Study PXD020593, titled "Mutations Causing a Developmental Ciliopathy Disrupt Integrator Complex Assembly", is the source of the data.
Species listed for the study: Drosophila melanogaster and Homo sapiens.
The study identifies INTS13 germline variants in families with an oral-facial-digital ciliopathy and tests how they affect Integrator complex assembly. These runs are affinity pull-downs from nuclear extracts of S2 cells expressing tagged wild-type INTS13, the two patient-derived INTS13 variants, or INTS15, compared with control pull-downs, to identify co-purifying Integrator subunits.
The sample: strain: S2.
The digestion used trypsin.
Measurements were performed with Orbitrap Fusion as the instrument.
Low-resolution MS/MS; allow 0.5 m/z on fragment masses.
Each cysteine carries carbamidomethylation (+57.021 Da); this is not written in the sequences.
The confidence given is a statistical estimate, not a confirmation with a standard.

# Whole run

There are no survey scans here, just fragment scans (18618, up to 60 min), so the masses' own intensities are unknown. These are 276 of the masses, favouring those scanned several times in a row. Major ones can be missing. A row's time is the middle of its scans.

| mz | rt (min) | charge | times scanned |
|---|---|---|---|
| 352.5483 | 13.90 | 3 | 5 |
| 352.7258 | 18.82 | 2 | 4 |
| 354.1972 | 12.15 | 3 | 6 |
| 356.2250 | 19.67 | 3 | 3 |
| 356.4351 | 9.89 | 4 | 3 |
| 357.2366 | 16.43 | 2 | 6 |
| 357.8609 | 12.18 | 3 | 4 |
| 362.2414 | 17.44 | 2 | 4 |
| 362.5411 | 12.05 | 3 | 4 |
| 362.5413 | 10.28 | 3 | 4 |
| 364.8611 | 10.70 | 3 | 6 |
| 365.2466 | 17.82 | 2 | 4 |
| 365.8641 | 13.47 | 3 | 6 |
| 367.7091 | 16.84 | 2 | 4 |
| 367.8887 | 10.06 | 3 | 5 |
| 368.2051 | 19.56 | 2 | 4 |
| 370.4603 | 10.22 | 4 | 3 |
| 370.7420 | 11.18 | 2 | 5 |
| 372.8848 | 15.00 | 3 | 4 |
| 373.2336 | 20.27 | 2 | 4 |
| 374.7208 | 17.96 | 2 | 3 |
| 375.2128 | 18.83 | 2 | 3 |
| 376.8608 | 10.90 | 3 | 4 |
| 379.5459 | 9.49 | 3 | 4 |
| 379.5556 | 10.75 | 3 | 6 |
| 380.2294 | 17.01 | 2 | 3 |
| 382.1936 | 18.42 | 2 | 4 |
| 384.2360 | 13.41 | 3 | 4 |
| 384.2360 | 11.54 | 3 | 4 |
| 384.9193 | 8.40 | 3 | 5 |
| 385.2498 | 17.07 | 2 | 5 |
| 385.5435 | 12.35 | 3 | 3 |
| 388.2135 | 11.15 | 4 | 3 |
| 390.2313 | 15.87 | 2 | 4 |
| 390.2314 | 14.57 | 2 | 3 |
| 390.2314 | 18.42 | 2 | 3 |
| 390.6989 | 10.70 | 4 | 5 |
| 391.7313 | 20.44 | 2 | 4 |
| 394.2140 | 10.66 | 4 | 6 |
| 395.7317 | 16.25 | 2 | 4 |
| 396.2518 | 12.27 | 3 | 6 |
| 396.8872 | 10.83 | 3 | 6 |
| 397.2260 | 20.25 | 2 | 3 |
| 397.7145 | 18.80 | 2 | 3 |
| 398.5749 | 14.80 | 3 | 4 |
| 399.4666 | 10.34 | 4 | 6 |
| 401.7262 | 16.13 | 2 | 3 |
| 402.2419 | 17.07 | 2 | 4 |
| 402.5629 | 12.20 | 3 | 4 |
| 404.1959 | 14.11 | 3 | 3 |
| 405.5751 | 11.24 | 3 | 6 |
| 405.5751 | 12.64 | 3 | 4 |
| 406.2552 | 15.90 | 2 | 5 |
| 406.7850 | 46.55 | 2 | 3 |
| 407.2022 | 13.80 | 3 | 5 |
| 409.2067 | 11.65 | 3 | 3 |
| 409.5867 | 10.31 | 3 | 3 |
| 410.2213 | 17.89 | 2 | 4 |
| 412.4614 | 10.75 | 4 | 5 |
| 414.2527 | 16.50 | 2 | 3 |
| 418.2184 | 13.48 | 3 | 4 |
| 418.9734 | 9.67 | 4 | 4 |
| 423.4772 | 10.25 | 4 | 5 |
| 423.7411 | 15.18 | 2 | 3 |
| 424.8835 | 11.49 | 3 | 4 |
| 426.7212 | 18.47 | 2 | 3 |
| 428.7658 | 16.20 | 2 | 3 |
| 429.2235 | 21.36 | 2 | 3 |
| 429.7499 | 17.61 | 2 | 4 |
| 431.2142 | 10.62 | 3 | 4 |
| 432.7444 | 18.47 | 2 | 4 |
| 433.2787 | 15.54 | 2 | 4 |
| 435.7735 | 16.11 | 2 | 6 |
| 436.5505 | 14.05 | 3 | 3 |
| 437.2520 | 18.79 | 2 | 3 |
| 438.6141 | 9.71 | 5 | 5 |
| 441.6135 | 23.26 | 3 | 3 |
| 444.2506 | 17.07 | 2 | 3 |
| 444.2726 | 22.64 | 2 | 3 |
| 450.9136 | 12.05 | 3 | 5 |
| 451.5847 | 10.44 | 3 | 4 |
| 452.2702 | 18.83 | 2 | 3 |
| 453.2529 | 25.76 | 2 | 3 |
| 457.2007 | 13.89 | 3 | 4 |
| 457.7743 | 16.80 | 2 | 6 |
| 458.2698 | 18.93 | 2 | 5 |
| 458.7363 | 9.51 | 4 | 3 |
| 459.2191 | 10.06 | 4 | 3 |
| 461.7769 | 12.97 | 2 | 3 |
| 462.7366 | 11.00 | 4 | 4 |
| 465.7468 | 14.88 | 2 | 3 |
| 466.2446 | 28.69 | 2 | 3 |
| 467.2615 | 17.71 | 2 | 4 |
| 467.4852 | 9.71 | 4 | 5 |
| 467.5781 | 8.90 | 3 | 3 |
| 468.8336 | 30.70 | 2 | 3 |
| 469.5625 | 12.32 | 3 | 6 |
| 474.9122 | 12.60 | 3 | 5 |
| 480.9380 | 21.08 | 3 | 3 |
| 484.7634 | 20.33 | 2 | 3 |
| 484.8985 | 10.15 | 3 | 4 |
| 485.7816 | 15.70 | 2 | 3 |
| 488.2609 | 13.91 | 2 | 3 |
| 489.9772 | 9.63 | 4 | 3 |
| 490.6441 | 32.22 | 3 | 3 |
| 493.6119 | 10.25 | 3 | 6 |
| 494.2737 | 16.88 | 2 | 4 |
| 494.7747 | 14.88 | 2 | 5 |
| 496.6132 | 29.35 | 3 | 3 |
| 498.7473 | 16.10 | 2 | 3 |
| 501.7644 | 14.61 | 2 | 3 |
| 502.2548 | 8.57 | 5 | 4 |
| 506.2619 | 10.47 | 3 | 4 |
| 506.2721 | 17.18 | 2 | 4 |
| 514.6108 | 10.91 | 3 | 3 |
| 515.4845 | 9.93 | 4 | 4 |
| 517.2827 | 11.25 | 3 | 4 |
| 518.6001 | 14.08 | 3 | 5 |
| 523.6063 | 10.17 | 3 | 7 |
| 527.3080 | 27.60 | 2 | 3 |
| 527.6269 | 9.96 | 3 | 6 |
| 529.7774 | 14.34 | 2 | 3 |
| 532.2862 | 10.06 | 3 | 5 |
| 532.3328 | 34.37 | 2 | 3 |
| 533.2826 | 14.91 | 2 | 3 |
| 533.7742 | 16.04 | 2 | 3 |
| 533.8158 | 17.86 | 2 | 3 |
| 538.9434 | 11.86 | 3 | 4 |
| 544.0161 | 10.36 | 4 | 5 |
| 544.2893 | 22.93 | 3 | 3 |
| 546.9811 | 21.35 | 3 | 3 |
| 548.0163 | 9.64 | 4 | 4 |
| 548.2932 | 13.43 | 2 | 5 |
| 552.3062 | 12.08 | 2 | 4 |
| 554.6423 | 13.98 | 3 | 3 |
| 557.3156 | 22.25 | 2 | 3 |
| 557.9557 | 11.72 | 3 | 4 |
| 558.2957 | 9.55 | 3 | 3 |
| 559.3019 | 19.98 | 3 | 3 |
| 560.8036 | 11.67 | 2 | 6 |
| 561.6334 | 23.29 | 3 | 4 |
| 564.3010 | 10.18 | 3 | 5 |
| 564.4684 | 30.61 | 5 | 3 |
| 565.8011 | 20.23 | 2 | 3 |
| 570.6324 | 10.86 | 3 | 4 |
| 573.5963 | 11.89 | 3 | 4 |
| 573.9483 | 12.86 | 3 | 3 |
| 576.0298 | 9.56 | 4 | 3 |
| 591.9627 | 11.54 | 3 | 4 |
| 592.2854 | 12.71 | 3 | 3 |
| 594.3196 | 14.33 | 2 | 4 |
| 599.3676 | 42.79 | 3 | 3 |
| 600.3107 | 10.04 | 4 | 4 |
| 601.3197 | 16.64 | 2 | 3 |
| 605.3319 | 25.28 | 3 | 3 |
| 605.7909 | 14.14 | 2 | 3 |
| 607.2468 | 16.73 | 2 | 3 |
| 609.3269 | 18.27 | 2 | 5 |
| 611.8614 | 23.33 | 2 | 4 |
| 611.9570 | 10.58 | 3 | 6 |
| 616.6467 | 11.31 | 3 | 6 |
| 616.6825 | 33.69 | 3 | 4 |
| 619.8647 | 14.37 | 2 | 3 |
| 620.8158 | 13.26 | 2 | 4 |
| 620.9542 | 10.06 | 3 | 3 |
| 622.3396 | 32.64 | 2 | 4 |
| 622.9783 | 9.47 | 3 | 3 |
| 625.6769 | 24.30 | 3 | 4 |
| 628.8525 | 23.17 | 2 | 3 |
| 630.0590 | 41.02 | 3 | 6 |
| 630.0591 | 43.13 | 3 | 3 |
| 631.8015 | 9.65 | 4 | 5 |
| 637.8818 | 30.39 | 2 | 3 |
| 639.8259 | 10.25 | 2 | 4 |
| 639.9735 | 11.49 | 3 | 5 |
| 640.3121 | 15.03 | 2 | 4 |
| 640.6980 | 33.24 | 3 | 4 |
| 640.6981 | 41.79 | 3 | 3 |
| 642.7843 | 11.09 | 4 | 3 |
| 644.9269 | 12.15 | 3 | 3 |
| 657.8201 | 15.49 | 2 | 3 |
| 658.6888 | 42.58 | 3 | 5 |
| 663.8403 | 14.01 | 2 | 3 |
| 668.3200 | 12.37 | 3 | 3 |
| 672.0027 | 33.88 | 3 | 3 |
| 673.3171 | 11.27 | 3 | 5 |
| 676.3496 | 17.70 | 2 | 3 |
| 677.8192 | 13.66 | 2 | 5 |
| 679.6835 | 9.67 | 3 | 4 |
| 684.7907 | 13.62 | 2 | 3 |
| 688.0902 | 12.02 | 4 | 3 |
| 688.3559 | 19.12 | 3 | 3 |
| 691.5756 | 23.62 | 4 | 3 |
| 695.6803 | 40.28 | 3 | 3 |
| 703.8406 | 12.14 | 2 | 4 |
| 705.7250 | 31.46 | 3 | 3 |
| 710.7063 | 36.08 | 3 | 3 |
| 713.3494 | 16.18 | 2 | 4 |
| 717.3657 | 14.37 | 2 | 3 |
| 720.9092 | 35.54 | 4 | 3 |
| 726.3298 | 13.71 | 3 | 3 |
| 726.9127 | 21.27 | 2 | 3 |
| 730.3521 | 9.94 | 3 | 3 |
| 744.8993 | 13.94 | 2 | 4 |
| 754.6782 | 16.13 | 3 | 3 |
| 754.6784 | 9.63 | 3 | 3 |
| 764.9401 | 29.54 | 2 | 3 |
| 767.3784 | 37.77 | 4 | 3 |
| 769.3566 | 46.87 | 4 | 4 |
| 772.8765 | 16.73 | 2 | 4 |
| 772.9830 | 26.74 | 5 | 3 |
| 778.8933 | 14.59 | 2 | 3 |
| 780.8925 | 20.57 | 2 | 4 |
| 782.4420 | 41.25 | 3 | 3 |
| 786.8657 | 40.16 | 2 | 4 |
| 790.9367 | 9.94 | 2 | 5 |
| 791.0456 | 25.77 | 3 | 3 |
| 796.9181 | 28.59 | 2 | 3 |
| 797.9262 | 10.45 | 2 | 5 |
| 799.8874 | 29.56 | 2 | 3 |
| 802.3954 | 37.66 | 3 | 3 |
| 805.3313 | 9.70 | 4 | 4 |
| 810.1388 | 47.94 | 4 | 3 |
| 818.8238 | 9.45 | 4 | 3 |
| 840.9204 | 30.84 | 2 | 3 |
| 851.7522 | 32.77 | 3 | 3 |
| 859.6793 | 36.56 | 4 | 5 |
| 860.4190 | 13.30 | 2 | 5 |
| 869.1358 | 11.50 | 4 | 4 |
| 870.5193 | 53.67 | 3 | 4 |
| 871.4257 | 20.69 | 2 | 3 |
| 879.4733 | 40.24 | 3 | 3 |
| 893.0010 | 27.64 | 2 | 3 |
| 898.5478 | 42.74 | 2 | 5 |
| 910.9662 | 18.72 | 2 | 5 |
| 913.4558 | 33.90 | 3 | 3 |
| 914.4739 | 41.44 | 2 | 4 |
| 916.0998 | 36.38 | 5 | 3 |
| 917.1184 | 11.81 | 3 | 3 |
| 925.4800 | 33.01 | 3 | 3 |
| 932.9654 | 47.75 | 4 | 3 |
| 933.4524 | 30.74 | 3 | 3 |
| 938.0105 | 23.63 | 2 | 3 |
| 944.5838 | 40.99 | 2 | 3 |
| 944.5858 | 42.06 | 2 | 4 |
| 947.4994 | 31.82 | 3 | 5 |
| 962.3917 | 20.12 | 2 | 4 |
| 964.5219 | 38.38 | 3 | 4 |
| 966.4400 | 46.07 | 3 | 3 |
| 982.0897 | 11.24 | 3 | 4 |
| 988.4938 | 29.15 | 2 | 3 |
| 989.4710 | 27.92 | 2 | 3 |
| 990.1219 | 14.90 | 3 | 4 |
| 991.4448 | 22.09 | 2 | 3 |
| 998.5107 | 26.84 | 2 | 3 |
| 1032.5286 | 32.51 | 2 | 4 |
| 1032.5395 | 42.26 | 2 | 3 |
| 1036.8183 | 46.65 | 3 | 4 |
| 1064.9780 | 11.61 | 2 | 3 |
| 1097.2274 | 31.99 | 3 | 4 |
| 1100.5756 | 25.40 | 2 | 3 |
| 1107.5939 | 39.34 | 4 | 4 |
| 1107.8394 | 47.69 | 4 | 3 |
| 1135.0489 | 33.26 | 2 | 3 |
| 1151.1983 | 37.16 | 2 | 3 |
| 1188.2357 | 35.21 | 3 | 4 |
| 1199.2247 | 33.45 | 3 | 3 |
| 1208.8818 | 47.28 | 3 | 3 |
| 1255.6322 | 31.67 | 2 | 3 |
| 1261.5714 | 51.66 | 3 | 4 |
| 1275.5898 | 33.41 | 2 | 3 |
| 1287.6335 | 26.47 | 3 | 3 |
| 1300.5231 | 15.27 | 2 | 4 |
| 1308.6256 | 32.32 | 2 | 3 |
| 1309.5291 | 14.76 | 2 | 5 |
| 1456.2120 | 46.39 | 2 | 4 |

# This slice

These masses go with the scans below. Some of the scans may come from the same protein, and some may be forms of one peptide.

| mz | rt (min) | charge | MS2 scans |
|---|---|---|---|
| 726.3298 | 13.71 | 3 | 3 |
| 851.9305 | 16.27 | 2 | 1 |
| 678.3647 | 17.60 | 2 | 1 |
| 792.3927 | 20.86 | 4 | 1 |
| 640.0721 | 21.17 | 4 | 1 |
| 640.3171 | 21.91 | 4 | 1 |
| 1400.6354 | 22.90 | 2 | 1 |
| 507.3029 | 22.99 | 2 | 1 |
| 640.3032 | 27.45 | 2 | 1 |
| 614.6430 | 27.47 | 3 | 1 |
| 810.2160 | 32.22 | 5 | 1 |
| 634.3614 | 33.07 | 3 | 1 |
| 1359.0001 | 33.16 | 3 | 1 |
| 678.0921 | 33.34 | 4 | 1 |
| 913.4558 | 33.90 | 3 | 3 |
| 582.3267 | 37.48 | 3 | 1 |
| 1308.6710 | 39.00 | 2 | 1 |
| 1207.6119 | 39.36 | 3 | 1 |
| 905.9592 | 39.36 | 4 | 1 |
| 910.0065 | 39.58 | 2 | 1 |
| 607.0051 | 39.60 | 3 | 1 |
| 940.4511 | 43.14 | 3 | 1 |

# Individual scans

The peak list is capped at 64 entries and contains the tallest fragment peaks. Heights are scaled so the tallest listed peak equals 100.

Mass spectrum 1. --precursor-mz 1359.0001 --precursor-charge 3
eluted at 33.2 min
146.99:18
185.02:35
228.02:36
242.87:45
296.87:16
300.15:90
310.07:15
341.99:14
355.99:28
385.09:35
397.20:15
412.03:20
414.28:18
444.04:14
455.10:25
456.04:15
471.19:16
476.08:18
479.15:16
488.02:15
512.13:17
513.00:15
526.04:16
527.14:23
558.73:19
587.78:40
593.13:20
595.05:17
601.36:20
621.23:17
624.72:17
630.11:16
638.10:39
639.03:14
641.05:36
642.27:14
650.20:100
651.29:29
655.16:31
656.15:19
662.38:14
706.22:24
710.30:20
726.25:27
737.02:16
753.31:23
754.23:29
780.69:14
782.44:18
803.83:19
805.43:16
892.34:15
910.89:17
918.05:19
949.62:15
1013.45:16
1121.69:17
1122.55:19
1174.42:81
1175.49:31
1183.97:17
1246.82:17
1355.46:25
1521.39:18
Assignment: IADINQVYTQNAEMRPLGCSMVLIAYDNEIGPSVYK selected as M+2
Estimated probability: 85%
Could also be: none of these (prob. 15%)
Source protein: Proteasome subunit alpha type-6 (Prosalpha1, Q9XZJ4)
Fragment matches: y1 = 146.99; b2 = 185.02; b3 = 300.15; y2 = 310.07; a4 = 385.09; y4-NH3 = 479.15; b5 = 527.14; y5 = 593.13; b6-NH3 = 638.10; b6-NH3 iso1 = 639.03; y6 = 650.20; y6 iso1 = 651.29; b6 = 655.16; a7 = 726.25; b7 = 754.23; y8 = 892.34; b20-H2O²⁺ = 1122.55; b22²⁺ = 1246.82; y12 = 1355.46

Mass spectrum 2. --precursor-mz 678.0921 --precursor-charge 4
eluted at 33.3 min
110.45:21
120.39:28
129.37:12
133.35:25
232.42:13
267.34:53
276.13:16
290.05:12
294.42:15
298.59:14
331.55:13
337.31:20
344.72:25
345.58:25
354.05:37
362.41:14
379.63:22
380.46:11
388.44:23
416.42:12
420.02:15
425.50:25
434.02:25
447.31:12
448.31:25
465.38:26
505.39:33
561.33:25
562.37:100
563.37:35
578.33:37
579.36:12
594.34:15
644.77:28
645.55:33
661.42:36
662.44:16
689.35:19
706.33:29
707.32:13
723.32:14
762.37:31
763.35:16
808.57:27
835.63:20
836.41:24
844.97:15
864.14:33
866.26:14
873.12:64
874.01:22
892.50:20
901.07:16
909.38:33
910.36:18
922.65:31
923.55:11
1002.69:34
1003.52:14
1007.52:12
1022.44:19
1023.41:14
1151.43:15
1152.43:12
Assignment: QAHQIQCVEDLVHEIFTVGPNFK
Estimated probability: 99%
Could also be: none in contention
Source protein: Large ribosomal subunit protein uL30 (RpL7, P32100)
Fragment matches: y2-H2O = 276.13; y2 = 294.42; b3 = 337.31; b6²⁺ = 354.05; b7²⁺ = 434.02; b4-H2O = 447.31; b4-NH3 = 448.31; b4 = 465.38; y4 = 505.39; b5-NH3 = 561.33; y5 = 562.37; y5 iso1 = 563.37; b5 = 578.33; b5 iso1 = 579.36; y6 = 661.42; y6 iso1 = 662.44; b6-NH3 = 689.35; b6 = 706.33; b6 iso1 = 707.32; y7 = 762.37; y7 iso1 = 763.35; y14²⁺ = 808.57; b14-H2O²⁺ = 835.63; y15-H2O²⁺ = 864.14; b7 = 866.26; y15²⁺ = 873.12; b15²⁺ = 901.07; y8 = 909.38; y8 iso1 = 910.36; y16²⁺ = 922.65; y17²⁺ = 1002.69; y9 = 1022.44; y9 iso1 = 1023.41; y10 or b20²⁺ = 1151.43

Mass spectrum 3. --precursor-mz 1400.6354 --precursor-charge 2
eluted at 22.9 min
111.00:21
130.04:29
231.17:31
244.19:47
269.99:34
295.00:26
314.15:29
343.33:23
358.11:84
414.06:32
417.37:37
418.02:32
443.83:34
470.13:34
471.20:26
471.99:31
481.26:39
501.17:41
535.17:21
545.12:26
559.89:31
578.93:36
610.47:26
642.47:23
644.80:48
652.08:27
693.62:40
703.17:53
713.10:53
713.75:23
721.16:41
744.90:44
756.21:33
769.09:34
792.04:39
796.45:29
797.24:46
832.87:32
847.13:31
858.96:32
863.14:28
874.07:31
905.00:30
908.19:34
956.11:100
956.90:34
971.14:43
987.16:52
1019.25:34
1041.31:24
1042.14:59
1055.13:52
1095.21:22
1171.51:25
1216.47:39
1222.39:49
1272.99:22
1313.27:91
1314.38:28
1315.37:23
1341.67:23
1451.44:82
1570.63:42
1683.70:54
Assignment: unassigned

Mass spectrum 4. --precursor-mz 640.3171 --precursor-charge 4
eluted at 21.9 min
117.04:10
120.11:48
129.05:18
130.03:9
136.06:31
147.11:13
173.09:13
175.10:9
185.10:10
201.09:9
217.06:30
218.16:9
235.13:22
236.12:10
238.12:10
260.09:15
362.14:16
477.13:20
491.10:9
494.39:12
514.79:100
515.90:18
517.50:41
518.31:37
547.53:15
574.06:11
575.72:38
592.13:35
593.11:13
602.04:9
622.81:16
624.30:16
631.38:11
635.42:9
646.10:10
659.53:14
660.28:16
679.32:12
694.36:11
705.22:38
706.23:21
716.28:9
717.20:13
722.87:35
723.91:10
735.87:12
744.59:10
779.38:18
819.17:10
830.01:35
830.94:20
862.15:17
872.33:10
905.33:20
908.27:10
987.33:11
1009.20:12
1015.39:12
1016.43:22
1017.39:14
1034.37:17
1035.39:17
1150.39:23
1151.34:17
Assignment: AVHVLHNSEYPASTFSIIDN[Deamidated]GTGK
Estimated probability: 90%
Could also be: none in contention
Source protein: Mediator of RNA polymerase II transcription subunit 20 (MED20, P91641)
Fragment matches: immonium F = 120.11; immonium Y = 136.06; y1 = 147.11; y4 = 362.14; y5 = 477.13; b9²⁺ = 494.39; b10²⁺ = 575.72; y6 = 592.13; y6 iso1 = 593.11; b11²⁺ = 624.30; b13-H2O²⁺ = 694.36; y7 = 705.22; y7 iso1 = 706.23; y23³⁺ = 830.01; y9 = 905.33; b9 = 987.33; y10-H2O = 1034.37; b10 = 1150.39; b10 iso1 = 1151.34

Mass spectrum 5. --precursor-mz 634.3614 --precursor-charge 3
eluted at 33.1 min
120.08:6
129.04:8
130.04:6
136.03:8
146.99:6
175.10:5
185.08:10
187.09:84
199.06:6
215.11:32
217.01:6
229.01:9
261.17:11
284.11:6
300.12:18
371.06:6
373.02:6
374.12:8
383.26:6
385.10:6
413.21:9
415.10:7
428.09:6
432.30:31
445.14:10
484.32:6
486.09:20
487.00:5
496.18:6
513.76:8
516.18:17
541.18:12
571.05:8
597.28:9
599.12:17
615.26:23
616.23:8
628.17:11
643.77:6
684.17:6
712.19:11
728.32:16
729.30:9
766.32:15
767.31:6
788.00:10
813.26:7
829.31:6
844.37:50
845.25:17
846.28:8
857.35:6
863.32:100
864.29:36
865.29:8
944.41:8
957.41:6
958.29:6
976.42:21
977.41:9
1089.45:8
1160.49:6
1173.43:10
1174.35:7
Assignment: RLASLSTDLSEIVAALNK
Estimated probability: 99%
Could also be: none in contention
Source protein: La protein homolog (La, P40796)
Fragment matches: a1 or y1-H2O = 129.04; y1 = 146.99; b4²⁺ = 215.11; y2 = 261.17; y3 = 374.12; y4 = 445.14; b10-H2O²⁺ = 513.76; y5 = 516.18; b5 = 541.18; y6-H2O = 597.28; y6 = 615.26; y6 iso1 = 616.23; b6 or y12-H2O²⁺ = 628.17; b12²⁺ = 643.77; b7-NH3 = 712.19; y7 = 728.32; b8 = 844.37; b8 iso1 = 845.25; y8 = 857.35; y9 = 944.41; b9 = 957.41; b11 = 1173.43; b11 iso1 = 1174.35

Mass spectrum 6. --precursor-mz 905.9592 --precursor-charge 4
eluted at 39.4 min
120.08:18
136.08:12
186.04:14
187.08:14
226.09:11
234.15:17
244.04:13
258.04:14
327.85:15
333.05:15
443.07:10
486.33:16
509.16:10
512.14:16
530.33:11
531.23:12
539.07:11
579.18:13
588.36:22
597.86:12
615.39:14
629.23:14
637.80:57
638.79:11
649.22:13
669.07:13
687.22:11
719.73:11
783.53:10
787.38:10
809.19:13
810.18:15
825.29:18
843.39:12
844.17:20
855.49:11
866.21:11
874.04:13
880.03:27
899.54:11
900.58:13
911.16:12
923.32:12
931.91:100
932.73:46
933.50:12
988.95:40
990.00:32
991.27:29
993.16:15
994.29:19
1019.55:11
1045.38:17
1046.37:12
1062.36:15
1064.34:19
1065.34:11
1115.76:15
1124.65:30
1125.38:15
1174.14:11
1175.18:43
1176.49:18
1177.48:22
Assignment: VPVFGELTFANVVGTINPQAQNFLALACHYDSK
Estimated probability: 99%
Could also be: none in contention
Source protein: Glutaminyl-peptide cyclotransferase (QC, Q9VRQ9)
Fragment matches: immonium F = 120.08; immonium Y = 136.08; y2 = 234.15; b4 = 443.07; y4 = 512.14; b6 = 629.23; b12²⁺ = 637.80; y5 = 649.22; y12²⁺ = 719.73; y6 = 809.19; b8-H2O = 825.29; b8 = 843.39; b17²⁺ or y7 = 880.03; y16²⁺ = 931.91; y17²⁺ = 988.95; y18²⁺ = 1045.38; y9 = 1064.34; y9 iso1 = 1065.34; y20²⁺ = 1124.65; y21²⁺ = 1174.14; y10 = 1177.48

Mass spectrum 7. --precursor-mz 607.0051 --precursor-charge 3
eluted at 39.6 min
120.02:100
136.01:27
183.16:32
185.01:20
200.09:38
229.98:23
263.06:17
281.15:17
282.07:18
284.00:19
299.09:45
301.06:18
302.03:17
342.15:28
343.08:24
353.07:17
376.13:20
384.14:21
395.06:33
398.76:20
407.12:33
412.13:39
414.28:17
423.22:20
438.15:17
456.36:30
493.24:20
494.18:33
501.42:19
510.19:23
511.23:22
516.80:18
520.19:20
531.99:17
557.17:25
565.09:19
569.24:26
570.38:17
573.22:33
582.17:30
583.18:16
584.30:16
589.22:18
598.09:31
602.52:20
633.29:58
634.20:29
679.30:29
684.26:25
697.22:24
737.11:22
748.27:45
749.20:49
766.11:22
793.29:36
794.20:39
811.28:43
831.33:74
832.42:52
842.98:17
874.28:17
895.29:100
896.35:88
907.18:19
Assignment: QVAIVADNIFDLLM[Oxidation]LK
Estimated probability: 98%
Could also be: none in contention
Source protein: Mediator of RNA polymerase II transcription subunit 20 (MED20, P91641)
Fragment matches: immonium F = 120.02; a2 = 200.09; b3-NH3 = 282.07; b3 = 299.09; a4 = 384.14; y3 = 407.12; b4 = 412.13; b5-H2O = 493.24; b5-NH3 = 494.18; y4 = 520.19; b6 = 582.17; y5 = 633.29; y5 iso1 = 634.20; b7-H2O = 679.30; b7 = 697.22; y6 = 748.27; b8 = 811.28; y7 = 895.29

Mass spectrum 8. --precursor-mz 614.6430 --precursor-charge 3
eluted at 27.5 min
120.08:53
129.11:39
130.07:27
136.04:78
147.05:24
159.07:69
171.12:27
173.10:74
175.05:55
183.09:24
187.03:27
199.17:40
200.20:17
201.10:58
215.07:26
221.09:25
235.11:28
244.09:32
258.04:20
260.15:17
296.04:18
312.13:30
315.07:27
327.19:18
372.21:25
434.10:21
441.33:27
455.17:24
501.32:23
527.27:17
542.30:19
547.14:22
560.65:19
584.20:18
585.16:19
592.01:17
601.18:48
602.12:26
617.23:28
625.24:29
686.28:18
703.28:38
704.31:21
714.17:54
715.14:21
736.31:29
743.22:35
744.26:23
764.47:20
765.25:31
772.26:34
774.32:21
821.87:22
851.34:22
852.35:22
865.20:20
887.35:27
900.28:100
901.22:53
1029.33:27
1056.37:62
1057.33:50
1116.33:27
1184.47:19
Assignment: LSLGTWQGVWLCEHR
Estimated probability: 99%
Could also be: none in contention
Source protein: Uncharacterized protein, isoform F (CG11017, Q9VIM1)
Fragment matches: immonium W = 159.07; a2 = 173.10; y1 = 175.05; b2-H2O = 183.09; b2 = 201.10; y3²⁺ = 221.09; b3-H2O = 296.04; y2 = 312.13; y4 = 601.18; y10²⁺ = 686.28; y5 = 714.17; y5 iso1 = 715.14; y11²⁺ = 736.31; y12²⁺ = 765.25; y13²⁺ = 821.87; y14²⁺ = 865.20; y6 = 900.28; y6 iso1 = 901.22; y8 = 1056.37; y8 iso1 = 1057.33; y9 = 1184.47

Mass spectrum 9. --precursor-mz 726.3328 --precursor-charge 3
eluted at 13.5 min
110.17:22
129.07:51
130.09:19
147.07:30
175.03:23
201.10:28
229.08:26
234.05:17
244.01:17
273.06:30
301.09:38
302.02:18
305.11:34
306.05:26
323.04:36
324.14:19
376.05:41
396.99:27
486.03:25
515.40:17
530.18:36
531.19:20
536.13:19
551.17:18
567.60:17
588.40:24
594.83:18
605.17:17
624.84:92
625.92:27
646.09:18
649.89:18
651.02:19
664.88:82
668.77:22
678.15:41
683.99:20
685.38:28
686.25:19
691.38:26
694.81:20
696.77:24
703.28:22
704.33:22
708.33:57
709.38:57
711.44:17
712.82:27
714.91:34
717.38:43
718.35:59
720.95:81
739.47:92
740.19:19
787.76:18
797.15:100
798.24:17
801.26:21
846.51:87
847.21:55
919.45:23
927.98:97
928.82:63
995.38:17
Assignment: ANHYVN[Deamidated]GGDFGNREDQINR
Estimated probability: 40%
Could also be: none of these (prob. 60%)
Source protein: Large ribosomal subunit protein uL30 (RpL7, P32100), if the peptide is right
Fragment matches: immonium H = 110.17; y1 = 175.03; b3-H2O = 305.11; b3 = 323.04; b4 = 486.03; y4 = 530.18; y9²⁺ = 551.17; b11²⁺ = 567.60; y17³⁺ = 664.88; y13²⁺ = 739.47; y14²⁺ = 797.15; y15²⁺ = 846.51; y16²⁺ = 927.98

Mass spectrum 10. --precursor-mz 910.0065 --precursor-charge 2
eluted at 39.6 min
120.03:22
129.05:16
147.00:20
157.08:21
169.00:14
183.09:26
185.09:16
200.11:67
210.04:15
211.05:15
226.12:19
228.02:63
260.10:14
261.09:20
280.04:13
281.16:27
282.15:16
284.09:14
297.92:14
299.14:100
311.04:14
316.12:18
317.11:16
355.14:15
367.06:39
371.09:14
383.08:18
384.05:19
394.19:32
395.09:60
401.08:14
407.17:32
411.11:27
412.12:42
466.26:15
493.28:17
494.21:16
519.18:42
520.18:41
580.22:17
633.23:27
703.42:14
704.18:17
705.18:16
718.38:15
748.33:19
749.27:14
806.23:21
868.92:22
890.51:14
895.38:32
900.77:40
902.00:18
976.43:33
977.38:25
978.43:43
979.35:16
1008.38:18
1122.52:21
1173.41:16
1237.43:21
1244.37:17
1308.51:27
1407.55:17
Same neutral mass as scan 7, in a different charge state and at about the same time. Shared peaks include scan 7's b3, b4, y3, y5, y6 and y7.
Assignment: QVAIVADNIFDLLM[Oxidation]LK
Estimated probability: 99%
Could also be: none in contention
Source protein: Mediator of RNA polymerase II transcription subunit 20 (MED20, P91641)
Fragment matches: immonium F = 120.03; y1-H2O = 129.05; y1 = 147.00; a2 = 200.11; b2-H2O = 210.04; b2 = 228.02; y2 = 260.10; b3 = 299.14; b4-H2O = 394.19; b4-NH3 = 395.09; y3 = 407.17; b4 = 412.12; b5-H2O = 493.28; y5 = 633.23; y12²⁺ = 704.18; y6 = 748.33; y7 = 895.38; precursor-H2O²⁺ = 900.77; y8 = 1008.38; y9 = 1122.52; y10 = 1237.43; y11 = 1308.51; y12 = 1407.55

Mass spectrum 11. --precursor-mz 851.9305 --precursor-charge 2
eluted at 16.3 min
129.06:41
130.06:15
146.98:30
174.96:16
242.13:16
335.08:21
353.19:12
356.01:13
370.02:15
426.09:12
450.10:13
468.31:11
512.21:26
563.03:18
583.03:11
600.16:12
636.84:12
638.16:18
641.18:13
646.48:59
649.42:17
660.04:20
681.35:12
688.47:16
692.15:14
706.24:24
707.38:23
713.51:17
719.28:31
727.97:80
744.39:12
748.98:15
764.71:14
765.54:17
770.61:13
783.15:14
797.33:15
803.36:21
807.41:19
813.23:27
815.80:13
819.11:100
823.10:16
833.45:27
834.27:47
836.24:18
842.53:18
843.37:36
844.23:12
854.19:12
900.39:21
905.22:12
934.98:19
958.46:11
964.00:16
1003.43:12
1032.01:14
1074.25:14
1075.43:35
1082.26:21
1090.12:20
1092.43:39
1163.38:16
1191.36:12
Assignment: LQQAAVQQSSVIDCR
Estimated probability: 99%
Could also be: none in contention
Source protein: E3 ubiquitin-protein ligase listerin (Ltn1, Q9VW09)
Fragment matches: y1 = 174.96; b2 = 242.13; y2 = 335.08; b3-NH3 = 353.19; b3 = 370.02; y3 = 450.10; b5 = 512.21; y7 = 836.24; y9-NH3 = 1075.43; y9 = 1092.43

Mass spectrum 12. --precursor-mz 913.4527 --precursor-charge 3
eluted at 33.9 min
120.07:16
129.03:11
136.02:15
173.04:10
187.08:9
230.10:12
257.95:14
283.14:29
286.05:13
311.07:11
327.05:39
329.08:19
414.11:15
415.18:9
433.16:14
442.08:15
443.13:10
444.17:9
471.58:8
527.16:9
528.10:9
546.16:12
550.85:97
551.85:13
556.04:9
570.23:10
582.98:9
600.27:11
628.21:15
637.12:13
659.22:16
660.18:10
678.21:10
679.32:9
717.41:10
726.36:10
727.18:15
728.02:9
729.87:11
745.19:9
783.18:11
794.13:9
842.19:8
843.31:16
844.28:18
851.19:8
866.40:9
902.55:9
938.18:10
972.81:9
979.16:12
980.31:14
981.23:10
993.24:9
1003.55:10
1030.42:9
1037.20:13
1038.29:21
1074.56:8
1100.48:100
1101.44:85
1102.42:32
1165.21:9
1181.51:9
Assignment: YFPNDPGFVGATDSAVPCAILLNTAK
Estimated probability: 99%
Could also be: none in contention
Source protein: Glutaminyl-peptide cyclotransferase (QC, Q9VRQ9)
Fragment matches: immonium F = 120.07; immonium Y = 136.02; b2 = 311.07; y4 = 433.16; y5 = 546.16; y10²⁺ = 550.85; y11²⁺ = 600.27; b5 = 637.12; y6 = 659.22; y8 = 843.31; b8 = 938.18; y10 = 1100.48; y10 iso1 = 1101.44; y11-H2O = 1181.51

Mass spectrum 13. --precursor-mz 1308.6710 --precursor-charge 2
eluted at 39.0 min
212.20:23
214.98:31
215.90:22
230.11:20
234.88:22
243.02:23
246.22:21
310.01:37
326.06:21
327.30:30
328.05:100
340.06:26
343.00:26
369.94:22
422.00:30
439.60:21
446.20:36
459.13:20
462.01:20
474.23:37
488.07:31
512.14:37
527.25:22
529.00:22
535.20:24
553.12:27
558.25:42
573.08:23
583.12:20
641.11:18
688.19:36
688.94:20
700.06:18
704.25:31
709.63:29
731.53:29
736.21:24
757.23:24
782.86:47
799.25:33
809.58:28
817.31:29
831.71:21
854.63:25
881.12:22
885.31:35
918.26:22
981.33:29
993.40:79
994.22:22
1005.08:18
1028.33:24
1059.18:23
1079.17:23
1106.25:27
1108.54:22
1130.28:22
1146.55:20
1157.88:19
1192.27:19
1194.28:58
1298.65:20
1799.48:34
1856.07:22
Assignment: no confident match

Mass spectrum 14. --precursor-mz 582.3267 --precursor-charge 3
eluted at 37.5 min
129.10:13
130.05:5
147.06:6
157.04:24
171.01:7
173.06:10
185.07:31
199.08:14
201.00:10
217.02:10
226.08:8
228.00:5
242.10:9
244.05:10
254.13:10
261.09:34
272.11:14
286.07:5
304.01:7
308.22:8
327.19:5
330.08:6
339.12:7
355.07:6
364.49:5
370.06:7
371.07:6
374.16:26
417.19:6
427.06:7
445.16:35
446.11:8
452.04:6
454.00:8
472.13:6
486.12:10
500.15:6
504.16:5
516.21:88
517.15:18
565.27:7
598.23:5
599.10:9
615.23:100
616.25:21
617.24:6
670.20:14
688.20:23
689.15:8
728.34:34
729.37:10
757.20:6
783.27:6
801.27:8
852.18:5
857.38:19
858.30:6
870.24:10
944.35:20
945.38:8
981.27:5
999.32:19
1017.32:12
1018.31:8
Compared with scan 5, the neutral mass is about 156.10 Da lighter. Recurring here: that scan's y2, y3, y4, y5, y6, y7, y8 and y9. Moved by the same mass: scan 5's b8 to 688.20 (b7 here), b9 to 801.27 (b8 here), b11 to 1017.32 (b10 here).
Assignment: LASLSTDLSEIVAALNK
Estimated probability: 99%
Could also be: none in contention
Source protein: La protein homolog (La, P40796)
Fragment matches: y1 = 147.06; a2 = 157.04; b2 = 185.07; a3 or y2-NH3 = 244.05; b3-H2O = 254.13; y2 = 261.09; b3 = 272.11; y6²⁺ = 308.22; y3 = 374.16; y4-H2O = 427.06; y4 = 445.16; y4 iso1 = 446.11; b5 = 472.13; b10-H2O²⁺ = 500.15; y5 = 516.21; y5 iso1 = 517.15; y6-NH3 = 598.23; y6 = 615.23; y6 iso1 = 616.25; b7-H2O = 670.20; b7 = 688.20; b7 iso1 = 689.15; y7 = 728.34; y7 iso1 = 729.37; b8-H2O = 783.27; b8 = 801.27; y8 = 857.38; y8 iso1 = 858.30; y9 = 944.35; y9 iso1 = 945.38; b10 = 1017.32; b10 iso1 = 1018.31

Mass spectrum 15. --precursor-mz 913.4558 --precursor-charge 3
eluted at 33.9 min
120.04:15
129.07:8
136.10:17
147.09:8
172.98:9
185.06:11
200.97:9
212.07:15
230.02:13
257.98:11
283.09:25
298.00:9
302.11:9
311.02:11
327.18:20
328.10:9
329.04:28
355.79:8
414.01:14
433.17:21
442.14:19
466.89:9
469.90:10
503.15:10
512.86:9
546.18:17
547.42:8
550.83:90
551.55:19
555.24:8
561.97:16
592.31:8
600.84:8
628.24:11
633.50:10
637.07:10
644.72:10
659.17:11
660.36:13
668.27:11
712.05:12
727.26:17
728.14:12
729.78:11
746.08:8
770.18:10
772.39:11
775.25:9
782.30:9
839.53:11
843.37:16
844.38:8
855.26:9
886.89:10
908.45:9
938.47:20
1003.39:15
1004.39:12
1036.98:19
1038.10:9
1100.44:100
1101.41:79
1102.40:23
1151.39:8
The same precursor as scan 12 and at about the same time. The peaks in common include that scan's b2, b5, y4, y5, y6, y8, y10 and y10²⁺.
Assignment: YFPNDPGFVGATDSAVPCAILLNTAK
Estimated probability: 99%
Could also be: none in contention
Source protein: Glutaminyl-peptide cyclotransferase (QC, Q9VRQ9)
Fragment matches: immonium F = 120.04; y1-H2O = 129.07; y1 = 147.09; y2-NH3 = 200.97; a2 = 283.09; b2 = 311.02; y4 = 433.17; y5 = 546.18; y10²⁺ = 550.83; b5 = 637.07; y6 = 659.17; b15²⁺ = 770.18; y7 = 772.39; y8 = 843.37; y8 iso1 = 844.38; y9 = 1003.39; y9 iso1 = 1004.39; y10 = 1100.44; y10 iso1 = 1101.41

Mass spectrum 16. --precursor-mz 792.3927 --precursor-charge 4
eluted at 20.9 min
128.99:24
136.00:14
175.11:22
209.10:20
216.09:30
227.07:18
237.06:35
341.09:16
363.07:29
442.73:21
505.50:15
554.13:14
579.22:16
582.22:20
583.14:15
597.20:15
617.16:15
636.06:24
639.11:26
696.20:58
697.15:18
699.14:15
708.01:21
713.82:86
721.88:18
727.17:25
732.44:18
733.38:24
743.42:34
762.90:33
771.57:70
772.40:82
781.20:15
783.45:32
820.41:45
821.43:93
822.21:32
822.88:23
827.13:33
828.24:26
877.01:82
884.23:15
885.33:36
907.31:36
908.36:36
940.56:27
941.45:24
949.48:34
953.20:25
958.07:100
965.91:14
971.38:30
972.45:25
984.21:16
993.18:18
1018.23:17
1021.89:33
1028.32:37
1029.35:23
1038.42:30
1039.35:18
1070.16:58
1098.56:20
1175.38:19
Assignment: HVTLMGGMGSGPGSQQVGPNVHMSPAVAGLHR
Estimated probability: 99%
Could also be: none in contention
Source protein: Mediator of RNA polymerase II transcription subunit 20 (MED20, P91641)
Fragment matches: y1 = 175.11; a2 = 209.10; b2 = 237.06; b9²⁺ = 442.73; b5 = 582.22; b6 = 639.11; b7 = 696.20; b7 iso1 = 697.15; b15²⁺ = 699.14; y21³⁺ = 713.82; y14²⁺ = 743.42; y8 = 820.41; y16²⁺ = 821.43; b8 = 827.13; b9 = 884.23; y17²⁺ = 885.33; y9 = 907.31; y18-H2O²⁺ = 940.56; y18²⁺ = 949.48; b10 = 971.38; y19²⁺ = 993.18; y20²⁺ = 1021.89; b11 = 1028.32; b11 iso1 = 1029.35; y10 = 1038.42; y10 iso1 = 1039.35; y21²⁺ = 1070.16; y22²⁺ = 1098.56; y11 = 1175.38

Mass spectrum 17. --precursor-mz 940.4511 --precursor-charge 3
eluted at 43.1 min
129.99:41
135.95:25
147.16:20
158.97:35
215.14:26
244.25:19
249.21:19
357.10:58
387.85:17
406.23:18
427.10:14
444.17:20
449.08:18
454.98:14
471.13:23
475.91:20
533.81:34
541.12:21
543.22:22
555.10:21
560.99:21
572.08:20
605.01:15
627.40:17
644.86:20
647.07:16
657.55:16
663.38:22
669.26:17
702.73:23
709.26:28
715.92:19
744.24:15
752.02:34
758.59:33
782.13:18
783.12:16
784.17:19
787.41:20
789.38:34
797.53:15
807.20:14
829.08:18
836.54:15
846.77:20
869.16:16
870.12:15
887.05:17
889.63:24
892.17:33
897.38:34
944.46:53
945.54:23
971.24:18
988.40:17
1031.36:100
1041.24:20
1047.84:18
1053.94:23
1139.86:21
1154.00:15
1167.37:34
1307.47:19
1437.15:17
Assignment: ETDPPETVQSWIEYLSGETWNPLK
Estimated probability: 99%
Could also be: none in contention
Source protein: Golgi phosphoprotein 3 homolog sauron (sau, Q9VQ93)
Fragment matches: y1-NH3 = 129.99; immonium Y = 135.95; immonium W = 158.97; y3 = 357.10; y7²⁺ = 444.17; y4 = 471.13; b6 = 669.26; b8 = 869.16; y8 = 944.46; y8 iso1 = 945.54; y9 = 1031.36; y11 = 1307.47

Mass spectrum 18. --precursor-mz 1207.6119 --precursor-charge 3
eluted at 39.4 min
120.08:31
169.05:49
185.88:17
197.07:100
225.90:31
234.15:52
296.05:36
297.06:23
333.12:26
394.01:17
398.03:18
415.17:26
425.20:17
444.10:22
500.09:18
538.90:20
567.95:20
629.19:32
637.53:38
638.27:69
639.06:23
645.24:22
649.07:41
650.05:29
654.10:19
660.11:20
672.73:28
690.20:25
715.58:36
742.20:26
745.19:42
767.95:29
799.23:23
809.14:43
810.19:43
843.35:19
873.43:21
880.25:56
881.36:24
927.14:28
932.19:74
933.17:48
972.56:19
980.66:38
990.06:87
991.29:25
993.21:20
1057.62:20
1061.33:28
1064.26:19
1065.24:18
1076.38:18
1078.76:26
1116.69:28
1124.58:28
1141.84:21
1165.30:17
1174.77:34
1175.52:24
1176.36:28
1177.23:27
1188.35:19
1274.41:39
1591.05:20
The same neutral mass as scan 6, in a different charge state and at about the same time. The peaks in common include scan 6's b6, b8, y2, y5, y6, y9, y16²⁺ and y20²⁺.
Assignment: VPVFGELTFANVVGTINPQAQNFLALACHYDSK
Estimated probability: 99%
Could also be: none in contention
Source protein: Glutaminyl-peptide cyclotransferase (QC, Q9VRQ9)
Fragment matches: immonium F = 120.08; a2 = 169.05; b2 = 197.07; y2 = 234.15; b3 = 296.05; a4 = 415.17; b4-H2O = 425.20; b5 = 500.09; b6 = 629.19; y5 = 649.07; b7 = 742.20; y6 = 809.14; b8 = 843.35; y7 = 880.25; y7 iso1 = 881.36; y16²⁺ = 932.19; y8 = 993.21; b10 = 1061.33; y9 = 1064.26; y20²⁺ = 1124.58; y32³⁺ = 1174.77; b11 = 1175.52; b12 = 1274.41

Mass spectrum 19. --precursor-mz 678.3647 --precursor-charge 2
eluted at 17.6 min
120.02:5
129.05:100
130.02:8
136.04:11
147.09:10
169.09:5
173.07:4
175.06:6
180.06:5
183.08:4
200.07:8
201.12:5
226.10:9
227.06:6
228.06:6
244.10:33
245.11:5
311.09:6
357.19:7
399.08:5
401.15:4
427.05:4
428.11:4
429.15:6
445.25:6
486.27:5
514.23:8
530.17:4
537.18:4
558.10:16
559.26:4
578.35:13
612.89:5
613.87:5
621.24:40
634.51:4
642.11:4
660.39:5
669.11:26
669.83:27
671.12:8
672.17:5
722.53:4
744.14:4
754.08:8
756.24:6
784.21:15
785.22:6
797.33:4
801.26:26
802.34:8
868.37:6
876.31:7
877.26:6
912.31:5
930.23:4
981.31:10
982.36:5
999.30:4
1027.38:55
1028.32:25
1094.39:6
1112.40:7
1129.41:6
Assignment: EAKPEPAFELPK
Estimated probability: 99%
Could also be: none in contention
Source protein: La protein homolog (La, P40796)
Fragment matches: immonium F = 120.02; y1-H2O = 129.05; y1 = 147.09; a2 = 173.07; b2-H2O = 183.08; y2-H2O = 226.10; y2 = 244.10; b3-H2O = 311.09; y3 = 357.19; y7²⁺ = 401.15; y4 = 486.27; y9²⁺ = 514.23; b5-H2O = 537.18; y10²⁺ = 578.35; y11²⁺ = 613.87; precursor-H2O²⁺ = 669.11; y7-NH3 = 784.21; y7-NH3 iso1 = 785.22; y7 = 801.26; y7 iso1 = 802.34; y8-H2O = 912.31; b9-H2O = 981.31; b9 = 999.30; y9 = 1027.38; y9 iso1 = 1028.32; b10-H2O = 1094.39; b10 = 1112.40

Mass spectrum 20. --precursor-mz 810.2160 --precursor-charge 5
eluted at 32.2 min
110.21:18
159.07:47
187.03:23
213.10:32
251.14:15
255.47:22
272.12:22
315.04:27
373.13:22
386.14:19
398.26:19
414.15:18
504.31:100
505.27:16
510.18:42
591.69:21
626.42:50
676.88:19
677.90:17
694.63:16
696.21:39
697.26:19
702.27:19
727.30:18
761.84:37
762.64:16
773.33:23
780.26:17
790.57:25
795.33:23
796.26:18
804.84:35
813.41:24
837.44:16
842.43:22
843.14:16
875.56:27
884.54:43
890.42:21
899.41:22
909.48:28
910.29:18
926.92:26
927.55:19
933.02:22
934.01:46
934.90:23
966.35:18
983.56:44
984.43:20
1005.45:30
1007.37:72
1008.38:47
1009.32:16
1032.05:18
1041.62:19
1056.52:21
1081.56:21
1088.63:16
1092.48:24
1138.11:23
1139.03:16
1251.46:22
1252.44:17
Assignment: VSGGLVDDDHRPFLDENVPVLHLVATPFPDVWHTPR
Estimated probability: 99%
Could also be: none in contention
Source protein: Glutaminyl-peptide cyclotransferase (QC, Q9VRQ9)
Fragment matches: b2 = 187.03; y2 = 272.12; y3 = 373.13; a5 = 386.14; y6²⁺ = 398.26; b5 = 414.15; y8²⁺ = 504.31; y4 = 510.18; y10²⁺ = 626.42; y11²⁺ = 676.88; y5 = 696.21; y5 iso1 = 697.26; y13²⁺ = 761.84; y6 = 795.33; b22³⁺ = 804.84; b17²⁺ or y24³⁺ = 934.01; y25³⁺ = 966.35; b18²⁺ = 983.56; y8 = 1007.37; y8 iso1 = 1008.38; b19²⁺ = 1032.05; y18²⁺ = 1041.62; b20²⁺ = 1081.56; b21²⁺ = 1138.11; y10 = 1251.46; y10 iso1 = 1252.44

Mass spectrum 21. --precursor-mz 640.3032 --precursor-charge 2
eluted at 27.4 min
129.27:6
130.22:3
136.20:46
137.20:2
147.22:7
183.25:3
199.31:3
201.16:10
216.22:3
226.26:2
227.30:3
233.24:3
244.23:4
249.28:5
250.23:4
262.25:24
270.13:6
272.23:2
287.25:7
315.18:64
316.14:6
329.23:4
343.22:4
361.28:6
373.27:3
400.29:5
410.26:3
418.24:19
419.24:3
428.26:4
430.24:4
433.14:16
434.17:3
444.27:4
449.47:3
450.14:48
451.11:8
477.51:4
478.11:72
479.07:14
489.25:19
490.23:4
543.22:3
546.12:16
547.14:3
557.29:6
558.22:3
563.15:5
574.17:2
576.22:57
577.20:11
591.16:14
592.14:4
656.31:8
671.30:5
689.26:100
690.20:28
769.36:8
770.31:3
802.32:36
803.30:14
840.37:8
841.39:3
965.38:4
Assignment: unidentified

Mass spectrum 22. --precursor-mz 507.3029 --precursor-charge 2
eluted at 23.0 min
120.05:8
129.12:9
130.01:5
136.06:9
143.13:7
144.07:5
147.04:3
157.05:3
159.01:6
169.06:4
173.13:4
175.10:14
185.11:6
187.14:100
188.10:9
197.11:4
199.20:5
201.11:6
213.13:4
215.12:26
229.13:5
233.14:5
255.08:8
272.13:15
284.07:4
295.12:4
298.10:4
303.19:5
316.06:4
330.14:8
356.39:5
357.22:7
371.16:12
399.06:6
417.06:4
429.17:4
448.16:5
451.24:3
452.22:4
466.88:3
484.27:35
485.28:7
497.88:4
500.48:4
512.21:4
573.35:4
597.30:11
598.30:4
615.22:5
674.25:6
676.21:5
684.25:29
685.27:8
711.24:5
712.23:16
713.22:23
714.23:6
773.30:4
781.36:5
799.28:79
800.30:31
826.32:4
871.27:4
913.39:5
Assignment: TLDSILVPR
Estimated probability: 99%
Could also be: none in contention
Source protein: Glutaminyl-peptide cyclotransferase (QC, Q9VRQ9)
Fragment matches: y1-H2O = 157.05; y1 = 175.10; a2 = 187.14; b2-H2O = 197.11; b2 = 215.12; y2-NH3 = 255.08; y2 = 272.13; b3 = 330.14; y3 = 371.16; b4-H2O = 399.06; b4 = 417.06; y4 = 484.27; y4 iso1 = 485.28; b5-H2O = 512.21; y5 = 597.30; y5 iso1 = 598.30; y6 = 684.25; y6 iso1 = 685.27; y7-H2O = 781.36; y7 = 799.28; y7 iso1 = 800.30

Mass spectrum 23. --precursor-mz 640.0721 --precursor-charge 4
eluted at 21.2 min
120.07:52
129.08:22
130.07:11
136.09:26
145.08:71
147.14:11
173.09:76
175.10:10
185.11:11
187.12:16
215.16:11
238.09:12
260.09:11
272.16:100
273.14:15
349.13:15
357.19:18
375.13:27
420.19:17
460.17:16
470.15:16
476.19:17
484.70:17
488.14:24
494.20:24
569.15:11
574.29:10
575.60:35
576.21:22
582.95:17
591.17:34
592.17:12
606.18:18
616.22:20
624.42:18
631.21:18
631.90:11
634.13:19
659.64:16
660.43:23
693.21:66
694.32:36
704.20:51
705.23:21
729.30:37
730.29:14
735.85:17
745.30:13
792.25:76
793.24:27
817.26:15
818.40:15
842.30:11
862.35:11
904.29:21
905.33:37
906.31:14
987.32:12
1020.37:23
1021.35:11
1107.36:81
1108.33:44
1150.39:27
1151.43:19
Compared with scan 4, the neutral mass is about 0.98 Da lighter. Shared peaks include scan 4's b9, b9²⁺, b10, b10²⁺, b11²⁺ and y1.
Assignment: AVHVLHNSEYPASTFSIIDNGTGK
Estimated probability: 90%
Could also be: none in contention
Source protein: Mediator of RNA polymerase II transcription subunit 20 (MED20, P91641)
Fragment matches: immonium F = 120.07; immonium Y = 136.09; y1 = 147.14; y5 = 476.19; b9²⁺ = 494.20; b10²⁺ = 575.60; y6 = 591.17; y6 iso1 = 592.17; b11²⁺ = 624.42; b12²⁺ = 659.64; y7 = 704.20; y7 iso1 = 705.23; y8 = 817.26; y9 = 904.29; b9 = 987.32; b10 = 1150.39; b10 iso1 = 1151.43

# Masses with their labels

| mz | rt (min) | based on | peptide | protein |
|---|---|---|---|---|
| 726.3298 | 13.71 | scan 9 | ANHYVN[Deamidated]GGDFGNREDQINR (only a guess) | RpL7, if the peptide is right |
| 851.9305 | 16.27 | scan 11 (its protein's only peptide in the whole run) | LQQAAVQQSSVIDCR | Ltn1 (rests on one peptide) |
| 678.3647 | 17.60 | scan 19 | EAKPEPAFELPK | La |
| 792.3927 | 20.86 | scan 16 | HVTLMGGMGSGPGSQQVGPNVHMSPAVAGLHR | MED20 |
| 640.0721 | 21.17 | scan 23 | AVHVLHNSEYPASTFSIIDNGTGK | MED20 |
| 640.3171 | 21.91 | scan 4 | AVHVLHNSEYPASTFSIIDN[Deamidated]GTGK | MED20 |
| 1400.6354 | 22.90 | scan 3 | unassigned | - |
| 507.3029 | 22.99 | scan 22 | TLDSILVPR | QC |
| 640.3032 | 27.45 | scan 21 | unassigned | - |
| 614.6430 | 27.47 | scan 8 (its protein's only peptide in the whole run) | LSLGTWQGVWLCEHR | Uncharacterized protein, isoform F (Q9VIM1) (rests on one peptide) |
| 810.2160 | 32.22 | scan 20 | VSGGLVDDDHRPFLDENVPVLHLVATPFPDVWHTPR | QC |
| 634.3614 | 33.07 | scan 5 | RLASLSTDLSEIVAALNK | La |
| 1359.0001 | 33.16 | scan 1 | IADINQVYTQNAEMRPLGCSMVLIAYDNEIGPSVYK selected as M+2 | Prosalpha1 |
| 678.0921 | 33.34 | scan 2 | QAHQIQCVEDLVHEIFTVGPNFK | RpL7 |
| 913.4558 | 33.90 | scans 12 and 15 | YFPNDPGFVGATDSAVPCAILLNTAK | QC |
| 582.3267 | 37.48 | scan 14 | LASLSTDLSEIVAALNK | La |
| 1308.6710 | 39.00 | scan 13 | unassigned | - |
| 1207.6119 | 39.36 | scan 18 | VPVFGELTFANVVGTINPQAQNFLALACHYDSK | QC |
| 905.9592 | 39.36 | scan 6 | VPVFGELTFANVVGTINPQAQNFLALACHYDSK | QC |
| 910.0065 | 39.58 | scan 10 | QVAIVADNIFDLLM[Oxidation]LK | MED20 |
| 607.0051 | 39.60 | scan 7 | QVAIVADNIFDLLM[Oxidation]LK | MED20 |
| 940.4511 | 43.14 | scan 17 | ETDPPETVQSWIEYLSGETWNPLK | sau |

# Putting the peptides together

- Scans 4, 7, 10, 16 and 23: 3 peptides of Mediator of RNA polymerase II transcription subunit 20 (MED20, P91641). These scans cover residues 60-99 and 220-251 of its 252 residues.
- Scans 5, 14 and 19: 3 peptides of La protein homolog (La, P40796). These scans cover residues 95-112 and 251-262 of its 390 residues.
- Scans 6, 12, 15, 18, 20 and 22: 4 peptides of Glutaminyl-peptide cyclotransferase (QC, Q9VRQ9). These scans cover residues 44-52, 86-144 and 265-300 of its 340 residues.